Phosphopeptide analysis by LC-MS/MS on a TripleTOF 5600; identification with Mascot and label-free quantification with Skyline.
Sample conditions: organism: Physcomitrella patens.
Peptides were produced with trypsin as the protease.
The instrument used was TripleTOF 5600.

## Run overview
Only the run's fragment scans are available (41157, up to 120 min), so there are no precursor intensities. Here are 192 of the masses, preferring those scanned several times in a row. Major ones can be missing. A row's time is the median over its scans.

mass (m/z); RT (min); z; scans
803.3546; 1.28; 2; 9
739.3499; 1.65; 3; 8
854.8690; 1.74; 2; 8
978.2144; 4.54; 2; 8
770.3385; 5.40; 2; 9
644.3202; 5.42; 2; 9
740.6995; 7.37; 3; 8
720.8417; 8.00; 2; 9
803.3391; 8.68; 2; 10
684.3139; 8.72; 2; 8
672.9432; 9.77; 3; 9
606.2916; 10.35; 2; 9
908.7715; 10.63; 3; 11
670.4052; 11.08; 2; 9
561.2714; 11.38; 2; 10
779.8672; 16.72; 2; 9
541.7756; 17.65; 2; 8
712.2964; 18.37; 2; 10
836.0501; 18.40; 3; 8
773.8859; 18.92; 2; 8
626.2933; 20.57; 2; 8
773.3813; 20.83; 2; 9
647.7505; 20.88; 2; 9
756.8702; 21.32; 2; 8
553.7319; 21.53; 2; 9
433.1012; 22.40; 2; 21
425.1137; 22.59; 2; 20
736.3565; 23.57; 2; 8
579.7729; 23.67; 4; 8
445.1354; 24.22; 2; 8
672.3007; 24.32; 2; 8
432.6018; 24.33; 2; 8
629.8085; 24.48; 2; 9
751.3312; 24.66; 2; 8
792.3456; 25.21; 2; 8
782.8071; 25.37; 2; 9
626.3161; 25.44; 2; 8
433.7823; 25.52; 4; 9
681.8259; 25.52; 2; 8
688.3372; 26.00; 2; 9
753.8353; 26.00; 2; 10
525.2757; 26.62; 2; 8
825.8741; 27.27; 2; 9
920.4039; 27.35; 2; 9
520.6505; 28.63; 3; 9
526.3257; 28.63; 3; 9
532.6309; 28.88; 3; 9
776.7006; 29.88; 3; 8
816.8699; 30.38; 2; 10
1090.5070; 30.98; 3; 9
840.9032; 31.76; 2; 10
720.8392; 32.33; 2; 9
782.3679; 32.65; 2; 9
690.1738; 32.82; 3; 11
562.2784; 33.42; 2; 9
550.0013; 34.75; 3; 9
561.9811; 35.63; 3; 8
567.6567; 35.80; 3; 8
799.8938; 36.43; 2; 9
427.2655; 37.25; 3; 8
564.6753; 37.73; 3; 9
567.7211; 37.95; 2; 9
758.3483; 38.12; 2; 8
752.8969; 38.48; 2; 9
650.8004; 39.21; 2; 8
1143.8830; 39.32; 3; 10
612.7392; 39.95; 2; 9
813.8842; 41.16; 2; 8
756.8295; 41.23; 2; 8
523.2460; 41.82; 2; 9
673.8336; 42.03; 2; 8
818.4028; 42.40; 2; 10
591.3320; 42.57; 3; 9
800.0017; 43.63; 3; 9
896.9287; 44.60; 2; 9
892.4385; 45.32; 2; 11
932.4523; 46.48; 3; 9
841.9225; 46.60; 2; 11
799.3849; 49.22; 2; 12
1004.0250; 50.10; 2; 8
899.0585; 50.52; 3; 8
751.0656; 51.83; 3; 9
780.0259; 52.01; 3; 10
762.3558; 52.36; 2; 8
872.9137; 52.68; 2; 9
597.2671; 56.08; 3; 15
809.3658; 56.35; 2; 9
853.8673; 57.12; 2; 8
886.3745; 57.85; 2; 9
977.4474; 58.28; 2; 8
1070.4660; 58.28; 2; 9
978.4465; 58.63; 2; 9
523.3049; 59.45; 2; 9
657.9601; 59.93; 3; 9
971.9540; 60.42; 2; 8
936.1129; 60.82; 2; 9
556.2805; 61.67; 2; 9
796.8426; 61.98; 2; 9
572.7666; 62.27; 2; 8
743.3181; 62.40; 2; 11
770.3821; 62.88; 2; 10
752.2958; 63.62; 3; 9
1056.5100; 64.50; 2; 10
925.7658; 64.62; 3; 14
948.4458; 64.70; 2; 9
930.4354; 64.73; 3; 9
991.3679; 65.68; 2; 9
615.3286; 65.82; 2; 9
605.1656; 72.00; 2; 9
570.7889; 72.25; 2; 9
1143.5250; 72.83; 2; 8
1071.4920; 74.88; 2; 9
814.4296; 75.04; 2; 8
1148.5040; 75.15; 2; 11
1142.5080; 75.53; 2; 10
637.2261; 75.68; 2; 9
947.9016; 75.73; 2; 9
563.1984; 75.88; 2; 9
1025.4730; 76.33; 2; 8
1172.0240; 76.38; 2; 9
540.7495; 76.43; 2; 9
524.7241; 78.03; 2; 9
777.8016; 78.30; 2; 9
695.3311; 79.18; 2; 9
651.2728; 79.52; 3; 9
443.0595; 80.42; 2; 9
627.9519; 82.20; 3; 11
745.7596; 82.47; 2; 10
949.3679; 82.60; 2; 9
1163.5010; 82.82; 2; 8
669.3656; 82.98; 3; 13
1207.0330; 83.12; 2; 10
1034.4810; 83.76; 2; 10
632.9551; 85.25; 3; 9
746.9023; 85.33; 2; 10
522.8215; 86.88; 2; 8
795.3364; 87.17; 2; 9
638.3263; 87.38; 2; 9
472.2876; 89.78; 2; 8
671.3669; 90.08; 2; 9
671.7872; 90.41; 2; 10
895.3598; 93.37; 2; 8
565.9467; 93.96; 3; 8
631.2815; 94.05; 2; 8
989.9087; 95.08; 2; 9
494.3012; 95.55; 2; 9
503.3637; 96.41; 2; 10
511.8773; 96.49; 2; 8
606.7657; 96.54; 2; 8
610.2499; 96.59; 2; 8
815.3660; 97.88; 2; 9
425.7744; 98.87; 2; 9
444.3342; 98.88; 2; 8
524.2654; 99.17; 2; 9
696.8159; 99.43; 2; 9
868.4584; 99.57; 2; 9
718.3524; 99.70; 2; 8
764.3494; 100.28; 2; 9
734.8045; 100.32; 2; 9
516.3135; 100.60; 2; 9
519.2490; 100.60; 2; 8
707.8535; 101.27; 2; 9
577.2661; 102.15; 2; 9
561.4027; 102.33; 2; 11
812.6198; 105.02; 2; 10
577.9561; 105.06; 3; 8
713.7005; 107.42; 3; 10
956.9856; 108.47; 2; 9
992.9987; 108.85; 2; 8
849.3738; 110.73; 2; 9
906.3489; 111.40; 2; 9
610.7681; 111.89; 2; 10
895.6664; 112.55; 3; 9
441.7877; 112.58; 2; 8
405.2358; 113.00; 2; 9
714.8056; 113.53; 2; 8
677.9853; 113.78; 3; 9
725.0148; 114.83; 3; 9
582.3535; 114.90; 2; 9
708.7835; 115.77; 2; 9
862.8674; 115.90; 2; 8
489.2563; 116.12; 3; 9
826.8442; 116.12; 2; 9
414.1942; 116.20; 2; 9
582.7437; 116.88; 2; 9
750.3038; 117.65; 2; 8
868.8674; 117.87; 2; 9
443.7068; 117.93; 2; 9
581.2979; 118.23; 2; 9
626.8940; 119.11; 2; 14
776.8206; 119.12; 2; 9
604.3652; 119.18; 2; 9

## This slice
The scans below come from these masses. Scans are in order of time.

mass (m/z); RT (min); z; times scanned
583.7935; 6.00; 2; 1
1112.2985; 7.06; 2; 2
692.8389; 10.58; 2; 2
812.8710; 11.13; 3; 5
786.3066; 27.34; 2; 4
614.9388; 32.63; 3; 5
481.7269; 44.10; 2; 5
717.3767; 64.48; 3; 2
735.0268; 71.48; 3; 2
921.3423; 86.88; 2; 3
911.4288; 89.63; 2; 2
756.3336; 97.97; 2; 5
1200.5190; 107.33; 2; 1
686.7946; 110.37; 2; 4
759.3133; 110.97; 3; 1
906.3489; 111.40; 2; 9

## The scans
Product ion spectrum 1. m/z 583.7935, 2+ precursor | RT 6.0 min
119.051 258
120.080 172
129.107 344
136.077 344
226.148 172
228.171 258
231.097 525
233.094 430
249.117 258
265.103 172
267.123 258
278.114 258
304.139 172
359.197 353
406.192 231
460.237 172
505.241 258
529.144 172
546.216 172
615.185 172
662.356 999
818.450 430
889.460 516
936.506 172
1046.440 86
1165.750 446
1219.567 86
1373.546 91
Peak assignments:
* 120.080 = immonium F
* 136.077 = immonium Y
* 228.171 = int VK
* 231.097 = y2
* 278.114 = b2
* 359.197 = y3
* 460.237 = b9-NH3^2
* 505.241 = b5
* 662.356 = y6
* 818.450 = y8
* 936.506 = b9
Ranked matches:
* YNAGVGFVKPD, probability 98%

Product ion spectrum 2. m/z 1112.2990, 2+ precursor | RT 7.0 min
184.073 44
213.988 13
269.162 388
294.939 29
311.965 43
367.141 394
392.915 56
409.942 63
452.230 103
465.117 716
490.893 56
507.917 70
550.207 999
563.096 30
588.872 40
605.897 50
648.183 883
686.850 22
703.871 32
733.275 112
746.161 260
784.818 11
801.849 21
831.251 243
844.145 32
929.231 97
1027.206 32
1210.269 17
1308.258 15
Peak assignments: no ion series assigned
Ranked matches: unassigned

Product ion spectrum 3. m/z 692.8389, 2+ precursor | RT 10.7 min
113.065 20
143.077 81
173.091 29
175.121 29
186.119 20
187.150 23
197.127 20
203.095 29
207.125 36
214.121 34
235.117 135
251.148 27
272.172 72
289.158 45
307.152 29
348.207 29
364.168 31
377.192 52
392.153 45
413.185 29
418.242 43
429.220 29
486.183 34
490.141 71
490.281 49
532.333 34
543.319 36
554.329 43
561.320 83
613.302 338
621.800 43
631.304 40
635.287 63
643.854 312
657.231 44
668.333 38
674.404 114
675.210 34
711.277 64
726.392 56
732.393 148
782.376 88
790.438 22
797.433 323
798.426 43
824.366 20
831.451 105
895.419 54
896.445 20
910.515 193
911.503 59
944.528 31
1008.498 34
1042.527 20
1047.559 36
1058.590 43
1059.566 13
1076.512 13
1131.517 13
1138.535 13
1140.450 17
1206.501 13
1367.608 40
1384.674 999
Peak assignments:
* 175.121 = y1
* 289.158 = y3
* 307.152 = y7-H3PO4^2
* 348.207 = int PHL
* 377.192 = b4
* 429.220 = y5-H3PO4
* 490.281 = b5
* 561.320 = b6
* 613.302 = y7-H3PO4
* 621.800 = y12^2
* 643.854 = precursor-H3PO4^2
* 674.404 = b7
* 711.277 = y7
* 726.392 = y8-H3PO4
* 797.433 = y9-H3PO4
* 824.366 = y8
* 895.419 = y9
* 910.515 = y10-H3PO4
* 911.503 = b10-H2O
* 1008.498 = y10
* 1047.559 = y11-H3PO4
* 1384.674 = precursor
Ranked matches:
* AAPHLALPSAS[+79.9663]GGR, probability 60%
* AAPHLALPS[+79.9663]ASGGR, probability 40%

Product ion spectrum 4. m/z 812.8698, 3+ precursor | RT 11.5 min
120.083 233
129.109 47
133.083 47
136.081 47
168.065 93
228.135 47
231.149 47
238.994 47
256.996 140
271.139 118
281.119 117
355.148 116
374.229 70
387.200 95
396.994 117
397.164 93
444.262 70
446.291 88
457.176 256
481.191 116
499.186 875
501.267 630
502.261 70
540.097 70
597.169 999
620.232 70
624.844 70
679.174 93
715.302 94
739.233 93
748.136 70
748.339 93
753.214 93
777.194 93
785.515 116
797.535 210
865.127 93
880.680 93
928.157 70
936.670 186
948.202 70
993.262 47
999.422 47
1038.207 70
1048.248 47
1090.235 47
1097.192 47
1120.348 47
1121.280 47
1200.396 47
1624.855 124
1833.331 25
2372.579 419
Peak assignments: no ion series assigned
Ranked matches: none found

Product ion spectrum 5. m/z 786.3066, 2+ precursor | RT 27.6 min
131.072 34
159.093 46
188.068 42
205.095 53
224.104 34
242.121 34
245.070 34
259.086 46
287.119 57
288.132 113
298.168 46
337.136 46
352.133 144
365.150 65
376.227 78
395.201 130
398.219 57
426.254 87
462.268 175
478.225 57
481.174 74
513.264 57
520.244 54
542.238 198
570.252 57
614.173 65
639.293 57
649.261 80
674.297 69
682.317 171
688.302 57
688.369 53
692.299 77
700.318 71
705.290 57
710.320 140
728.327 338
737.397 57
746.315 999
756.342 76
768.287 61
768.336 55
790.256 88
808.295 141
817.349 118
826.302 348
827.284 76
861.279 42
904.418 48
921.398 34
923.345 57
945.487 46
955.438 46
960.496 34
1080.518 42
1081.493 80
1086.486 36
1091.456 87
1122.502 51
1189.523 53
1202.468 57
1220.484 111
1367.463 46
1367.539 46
Peak assignments:
* 159.093 = immonium W
* 205.095 = y1
* 288.132 = y2-CH4SO
* 352.133 = y2
* 481.174 = y3
* 570.252 = b7-H3PO4
* 649.261 = y5
* 682.317 = y6-CH4SO
* 728.327 = b9-H3PO4
* 746.315 = y6
* 808.295 = b9-H2O
* 817.349 = y7
* 826.302 = b9
* 923.345 = b10
* 1091.456 = b12
* 1122.502 = b13-H3PO4
* 1189.523 = y11
* 1202.468 = b13-H2O
* 1220.484 = b13
* 1367.539 = b14
Ranked matches:
* ASGS[+79.9663]PSTSAPPAEM[+15.9949]W, probability 70%
* ASGSPS[+79.9663]TSAPPAEM[+15.9949]W, probability 20%
* AS[+79.9663]GSPSTSAPPAEM[+15.9949]W, probability 5%

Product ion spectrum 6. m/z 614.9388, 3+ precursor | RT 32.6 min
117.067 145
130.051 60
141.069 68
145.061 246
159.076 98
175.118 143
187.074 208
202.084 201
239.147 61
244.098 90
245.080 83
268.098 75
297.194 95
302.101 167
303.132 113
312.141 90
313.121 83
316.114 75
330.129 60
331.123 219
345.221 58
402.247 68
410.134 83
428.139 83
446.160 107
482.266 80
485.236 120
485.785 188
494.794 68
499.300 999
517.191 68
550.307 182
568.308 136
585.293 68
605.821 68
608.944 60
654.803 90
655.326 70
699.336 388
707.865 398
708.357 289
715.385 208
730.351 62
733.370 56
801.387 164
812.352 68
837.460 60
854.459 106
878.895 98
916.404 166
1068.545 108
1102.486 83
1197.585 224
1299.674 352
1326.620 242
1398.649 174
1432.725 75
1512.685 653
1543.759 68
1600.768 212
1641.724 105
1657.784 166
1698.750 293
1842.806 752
Peak assignments:
* 117.067 = a2
* 145.061 = b2
* 175.118 = y1
* 202.084 = b3
* 302.101 = int GED
* 303.132 = a4
* 313.121 = b4-H2O
* 316.114 = int EDA
* 330.129 = int AEE
* 331.123 = b4
* 345.221 = y3
* 402.247 = y4
* 428.139 = b5-H2O
* 446.160 = b5
* 482.266 = y5-NH3
* 485.236 = y8^2
* 485.785 = y9-H3PO4^2
* 499.300 = y5
* 517.191 = b6
* 550.307 = y10-H3PO4^2
* 608.944 = precursor-H2O^3
* 654.803 = y11-H2O^2
* 699.336 = y12^2
* 707.865 = y13-H3PO4^2
* 715.385 = y7-H3PO4
* 812.352 = y14-H2O^2
* 1068.545 = y9
* 1197.585 = y10
* 1299.674 = y12-H3PO4
* 1326.620 = y11
* 1512.685 = y13
* 1543.759 = y14-H3PO4
* 1600.768 = y15-H3PO4
* 1641.724 = y14
* 1657.784 = y16-H3PO4
* 1698.750 = y15
* 1842.806 = precursor
Ranked matches:
* SGGEDAEEVRFS[+79.9663]PGGLR, probability 99%

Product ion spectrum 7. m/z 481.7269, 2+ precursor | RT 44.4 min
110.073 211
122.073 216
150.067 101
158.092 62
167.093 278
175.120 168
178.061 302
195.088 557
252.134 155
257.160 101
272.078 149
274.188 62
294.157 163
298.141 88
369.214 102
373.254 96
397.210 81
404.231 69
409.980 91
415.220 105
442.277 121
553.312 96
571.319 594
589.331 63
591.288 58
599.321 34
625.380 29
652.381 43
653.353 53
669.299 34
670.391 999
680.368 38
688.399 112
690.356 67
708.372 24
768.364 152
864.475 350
Peak assignments:
* 110.073 = immonium H
* 158.092 = y1-NH3
* 167.093 = a2
* 175.120 = y1
* 195.088 = b2
* 257.160 = y2-NH3
* 274.188 = y2
* 294.157 = b3
* 373.254 = y3
* 404.231 = y7-H3PO4^2
* 442.277 = y4-H3PO4
* 571.319 = y5-H3PO4
* 591.288 = b6-H3PO4
* 669.299 = y5
* 670.391 = y6-H3PO4
* 690.356 = b7-H3PO4
* 768.364 = y6
Ranked matches:
* GHVES[+79.9663]VVR, probability 99%

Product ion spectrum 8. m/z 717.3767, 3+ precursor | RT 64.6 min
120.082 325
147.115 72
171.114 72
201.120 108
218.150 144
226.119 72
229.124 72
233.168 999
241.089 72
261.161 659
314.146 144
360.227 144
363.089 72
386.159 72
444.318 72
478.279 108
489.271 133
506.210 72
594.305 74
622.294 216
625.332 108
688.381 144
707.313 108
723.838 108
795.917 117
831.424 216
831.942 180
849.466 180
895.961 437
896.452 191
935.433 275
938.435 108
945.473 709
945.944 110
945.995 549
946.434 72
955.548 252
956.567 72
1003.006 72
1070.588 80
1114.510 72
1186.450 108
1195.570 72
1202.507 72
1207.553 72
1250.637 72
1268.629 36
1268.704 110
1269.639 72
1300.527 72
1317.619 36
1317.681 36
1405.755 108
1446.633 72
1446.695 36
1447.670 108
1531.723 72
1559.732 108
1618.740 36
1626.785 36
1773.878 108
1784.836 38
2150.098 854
Peak assignments:
* 120.082 = immonium F
* 147.115 = y1
* 171.114 = int VA
* 201.120 = y2-NH3
* 218.150 = y2
* 233.168 = a2
* 261.161 = b2
* 360.227 = b3
* 444.318 = y4
* 478.279 = y9^2
* 489.271 = b4
* 688.381 = y6
* 795.917 = y15^2
* 831.424 = y16^2
* 895.961 = y17^2
* 945.473 = y18^2
* 955.548 = y9
* 1070.588 = y10
* 1195.570 = b11
* 1405.755 = y13
* 1559.732 = b15-H2O
* 1773.878 = y17-NH3
Ranked matches:
* FIVEAANHPTDPVADEILAK, probability 99%

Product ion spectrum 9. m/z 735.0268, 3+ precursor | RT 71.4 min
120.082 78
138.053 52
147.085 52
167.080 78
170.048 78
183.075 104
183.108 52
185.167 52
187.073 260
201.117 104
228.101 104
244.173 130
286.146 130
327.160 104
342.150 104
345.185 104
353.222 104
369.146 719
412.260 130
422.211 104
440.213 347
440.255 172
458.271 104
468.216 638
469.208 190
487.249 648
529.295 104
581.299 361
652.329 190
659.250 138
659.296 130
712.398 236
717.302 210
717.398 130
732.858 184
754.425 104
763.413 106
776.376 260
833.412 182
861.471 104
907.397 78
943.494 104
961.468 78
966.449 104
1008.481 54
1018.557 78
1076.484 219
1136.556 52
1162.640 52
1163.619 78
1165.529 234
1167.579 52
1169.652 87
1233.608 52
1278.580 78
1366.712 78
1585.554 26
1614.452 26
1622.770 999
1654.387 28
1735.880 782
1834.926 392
Peak assignments:
* 183.075 = b2
* 187.073 = int GE
* 369.146 = b4
* 440.213 = a5
* 468.216 = b5
* 487.249 = y4
* 581.299 = b6
* 652.329 = b7
* 712.398 = y6
* 732.858 = y13^2
* 776.376 = y14^2
* 1076.484 = y9-H2O
* 1165.529 = y10
* 1366.712 = y13-H3PO4
* 1622.770 = y15
* 1735.880 = y16
* 1834.926 = y17
Ranked matches:
* [-17.0265]-QAGEVLASSVLAQSS[+79.9663]PKPQDK, probability 80%
* [-17.0265]-QAGEVLASSVLAQS[+79.9663]SPKPQDK, probability 10%

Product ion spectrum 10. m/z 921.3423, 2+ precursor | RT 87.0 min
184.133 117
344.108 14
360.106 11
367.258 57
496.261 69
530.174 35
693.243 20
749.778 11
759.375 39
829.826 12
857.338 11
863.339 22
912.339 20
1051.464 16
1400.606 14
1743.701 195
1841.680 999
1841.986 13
Peak assignments:
* 344.108 = b3
* 496.261 = y4
* 530.174 = b5
* 693.243 = b6
* 749.778 = y12^2
* 759.375 = y7-H3PO4
* 857.338 = y7
* 912.339 = precursor-H2O^2
* 1051.464 = y9-H3PO4
* 1400.606 = y12-H3PO4
* 1841.680 = precursor
Ranked matches:
* [+42.0106]-ADDEGYEYGHS[+79.9663]PSHR, probability 90%

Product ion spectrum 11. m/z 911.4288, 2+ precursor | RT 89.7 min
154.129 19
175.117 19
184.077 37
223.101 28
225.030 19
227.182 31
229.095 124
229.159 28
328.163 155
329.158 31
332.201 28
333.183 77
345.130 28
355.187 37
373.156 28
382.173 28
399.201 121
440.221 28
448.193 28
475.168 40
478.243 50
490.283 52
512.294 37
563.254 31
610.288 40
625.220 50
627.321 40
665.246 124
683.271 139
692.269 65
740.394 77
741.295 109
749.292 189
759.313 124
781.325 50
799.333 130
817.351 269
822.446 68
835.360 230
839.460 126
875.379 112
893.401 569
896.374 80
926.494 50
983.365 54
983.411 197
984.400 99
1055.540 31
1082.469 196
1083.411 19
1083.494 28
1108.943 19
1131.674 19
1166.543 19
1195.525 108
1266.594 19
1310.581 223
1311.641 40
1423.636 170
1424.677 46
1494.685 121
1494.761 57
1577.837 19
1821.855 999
Peak assignments:
* 229.095 = b2
* 328.163 = b3
* 333.183 = y3
* 382.173 = b4-NH3
* 399.201 = b4
* 610.288 = b6-NH3
* 627.321 = b6
* 692.269 = y6
* 740.394 = b7
* 749.292 = y7
* 822.446 = b8-NH3
* 839.460 = b8
* 896.374 = y8
* 926.494 = b9
* 983.411 = y9
* 1055.540 = b10-H2O
* 1082.469 = y10
* 1195.525 = y11
* 1310.581 = y12
* 1423.636 = y13
* 1494.685 = y14
* 1821.855 = precursor
Ranked matches:
* NNVALDIVSFGEDDGEK, probability 99%

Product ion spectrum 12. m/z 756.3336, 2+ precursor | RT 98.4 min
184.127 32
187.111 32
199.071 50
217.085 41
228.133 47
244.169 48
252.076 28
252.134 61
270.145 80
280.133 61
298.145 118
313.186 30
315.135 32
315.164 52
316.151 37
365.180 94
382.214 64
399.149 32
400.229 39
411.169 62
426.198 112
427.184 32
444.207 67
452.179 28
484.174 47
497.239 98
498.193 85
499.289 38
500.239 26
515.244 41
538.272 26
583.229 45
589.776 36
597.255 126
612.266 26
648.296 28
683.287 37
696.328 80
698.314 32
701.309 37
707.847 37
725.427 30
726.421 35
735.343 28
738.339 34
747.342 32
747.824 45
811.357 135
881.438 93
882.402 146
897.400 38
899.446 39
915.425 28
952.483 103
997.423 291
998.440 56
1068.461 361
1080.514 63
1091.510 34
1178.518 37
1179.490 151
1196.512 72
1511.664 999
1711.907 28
Peak assignments:
* 199.071 = b2-H2O
* 217.085 = b2
* 228.133 = int VQ
* 244.169 = y2
* 298.145 = b3-H2O
* 313.186 = y3-H3PO4
* 315.164 = int SVQ
* 316.151 = b3
* 411.169 = y3
* 426.198 = b4-H2O
* 427.184 = b4-NH3
* 444.207 = b4
* 497.239 = b5-H2O
* 498.193 = y4
* 499.289 = y5-H3PO4
* 515.244 = b5
* 597.255 = y5
* 612.266 = b6-H2O
* 648.296 = y12^2
* 683.287 = b7-H2O
* 696.328 = y6
* 701.309 = b7
* 747.342 = precursor-H2O^2
* 747.824 = precursor-NH3^2
* 811.357 = y7
* 882.402 = y8
* 897.400 = b9-H2O
* 899.446 = y9-H3PO4
* 997.423 = y9
* 1068.461 = y10
* 1178.518 = y11-H2O
* 1179.490 = y11-NH3
* 1196.512 = y11
* 1511.664 = precursor
Ranked matches:
* ESVQADADVVSS[+79.9663]PK, probability 98%

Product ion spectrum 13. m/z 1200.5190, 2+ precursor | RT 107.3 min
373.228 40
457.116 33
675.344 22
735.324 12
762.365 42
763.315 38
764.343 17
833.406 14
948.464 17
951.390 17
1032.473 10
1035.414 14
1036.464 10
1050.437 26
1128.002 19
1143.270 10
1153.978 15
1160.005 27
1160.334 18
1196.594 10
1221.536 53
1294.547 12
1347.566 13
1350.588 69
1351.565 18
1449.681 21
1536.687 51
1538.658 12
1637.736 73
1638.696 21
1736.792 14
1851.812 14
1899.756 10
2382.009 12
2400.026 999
Peak assignments:
* 675.344 = y6
* 762.365 = y7
* 763.315 = b8
* 833.406 = y8
* 951.390 = b10
* 1221.536 = y12
* 1294.547 = b13
* 1347.566 = b14-H2O
* 1350.588 = y13
* 1536.687 = y15
* 1637.736 = y16
* 1736.792 = y17
* 1851.812 = y18
* 1899.756 = b20
* 2400.026 = precursor
Ranked matches:
* ASSSSEDVTSVEDASDASSSQPTR, probability 99%

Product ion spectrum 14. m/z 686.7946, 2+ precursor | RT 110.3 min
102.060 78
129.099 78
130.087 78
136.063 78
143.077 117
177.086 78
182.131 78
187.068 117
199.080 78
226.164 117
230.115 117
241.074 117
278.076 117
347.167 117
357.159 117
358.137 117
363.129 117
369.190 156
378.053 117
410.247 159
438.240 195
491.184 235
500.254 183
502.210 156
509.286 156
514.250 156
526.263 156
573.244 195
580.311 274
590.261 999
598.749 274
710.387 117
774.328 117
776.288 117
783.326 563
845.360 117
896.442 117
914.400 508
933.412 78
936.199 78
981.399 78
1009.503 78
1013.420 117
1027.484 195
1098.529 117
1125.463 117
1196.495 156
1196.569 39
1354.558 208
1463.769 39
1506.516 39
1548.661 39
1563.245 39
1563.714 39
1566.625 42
Peak assignments:
* 177.086 = y2
* 230.115 = y3-H2O
* 491.184 = b5
* 526.263 = b6-CH4SO
* 590.261 = b6
* 783.326 = y8
* 914.400 = b10-H3PO4
* 1027.484 = b11-H3PO4
* 1098.529 = b12-H3PO4
* 1125.463 = b11
* 1196.495 = b12
Ranked matches:
* SGAQM[+15.9949]VPSAS[+79.9663]IAAS, probability 55%
* SGAQM[+15.9949]VPS[+79.9663]ASIAAS, probability 25%

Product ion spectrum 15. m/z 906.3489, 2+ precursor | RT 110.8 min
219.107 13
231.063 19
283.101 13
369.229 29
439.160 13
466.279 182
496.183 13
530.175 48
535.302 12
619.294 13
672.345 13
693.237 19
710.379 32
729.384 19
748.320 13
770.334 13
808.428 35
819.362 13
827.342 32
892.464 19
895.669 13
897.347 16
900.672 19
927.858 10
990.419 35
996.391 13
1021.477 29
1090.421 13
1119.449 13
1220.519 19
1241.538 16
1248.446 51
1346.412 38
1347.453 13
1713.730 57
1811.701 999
Peak assignments:
* 369.229 = y3
* 466.279 = y4
* 530.175 = b5
* 535.302 = y5-H3PO4
* 672.345 = y6-H3PO4
* 693.237 = b6
* 729.384 = y7-H3PO4
* 770.334 = y6
* 827.342 = y7
* 897.347 = precursor-H2O^2
* 990.419 = y8
* 1021.477 = y9-H3PO4
* 1119.449 = y9
* 1248.446 = b11-H3PO4
* 1346.412 = b11
* 1811.701 = precursor
Ranked matches:
* [+42.0106]-ADDEGYEYGHS[+79.9663]PPPR, probability 99%

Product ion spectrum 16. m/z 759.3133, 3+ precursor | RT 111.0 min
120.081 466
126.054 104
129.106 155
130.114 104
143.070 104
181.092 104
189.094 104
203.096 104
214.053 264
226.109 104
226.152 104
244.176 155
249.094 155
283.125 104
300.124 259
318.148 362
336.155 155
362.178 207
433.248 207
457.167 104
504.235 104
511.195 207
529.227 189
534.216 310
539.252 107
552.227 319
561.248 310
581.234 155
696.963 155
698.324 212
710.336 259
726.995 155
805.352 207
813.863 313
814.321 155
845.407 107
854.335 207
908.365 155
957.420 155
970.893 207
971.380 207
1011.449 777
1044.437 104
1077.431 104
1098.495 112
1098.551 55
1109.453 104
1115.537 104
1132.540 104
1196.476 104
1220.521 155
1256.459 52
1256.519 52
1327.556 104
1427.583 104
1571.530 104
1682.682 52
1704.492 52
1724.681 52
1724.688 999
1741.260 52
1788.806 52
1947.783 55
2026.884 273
Peak assignments:
* 120.081 = immonium F
* 318.148 = b3-H2O
* 336.155 = b3
* 504.235 = y5
* 529.227 = int PSDTQ
* 534.216 = b5-H2O
* 552.227 = b5
* 698.324 = y7
* 813.863 = y16-H3PO4^2
* 814.321 = y15^2
* 845.407 = y8
* 854.335 = y16-NH3^2
* 970.893 = y18^2
* 1011.449 = y10-H3PO4
* 1044.437 = y19^2
* 1098.495 = y11-H3PO4
* 1109.453 = y10
* 1196.476 = y11
* 1724.688 = y16
Ranked matches:
* STFSEPSDTQSPS[+79.9663]FHGNAGDK, probability 60%
* STFSEPSDTQS[+79.9663]PSFHGNAGDK, probability 30%

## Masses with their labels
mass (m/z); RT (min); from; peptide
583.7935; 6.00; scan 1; YNAGVGFVKPD
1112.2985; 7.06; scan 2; unlabelled
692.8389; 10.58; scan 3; AAPHLALPSAS[+79.9663]GGR (site uncertain)
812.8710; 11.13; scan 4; unlabelled
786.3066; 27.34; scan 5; ASGS[+79.9663]PSTSAPPAEM[+15.9949]W (site uncertain)
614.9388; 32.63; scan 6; SGGEDAEEVRFS[+79.9663]PGGLR
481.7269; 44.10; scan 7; GHVES[+79.9663]VVR
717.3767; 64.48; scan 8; FIVEAANHPTDPVADEILAK
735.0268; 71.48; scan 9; [-17.0265]-QAGEVLASSVLAQSS[+79.9663]PKPQDK (site uncertain)
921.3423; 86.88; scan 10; [+42.0106]-ADDEGYEYGHS[+79.9663]PSHR
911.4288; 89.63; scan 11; NNVALDIVSFGEDDGEK
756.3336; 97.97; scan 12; ESVQADADVVSS[+79.9663]PK
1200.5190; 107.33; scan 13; ASSSSEDVTSVEDASDASSSQPTR
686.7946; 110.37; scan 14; SGAQM[+15.9949]VPSAS[+79.9663]IAAS (uncertain)
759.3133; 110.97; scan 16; STFSEPSDTQSPS[+79.9663]FHGNAGDK (site uncertain)
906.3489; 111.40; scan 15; [+42.0106]-ADDEGYEYGHS[+79.9663]PPPR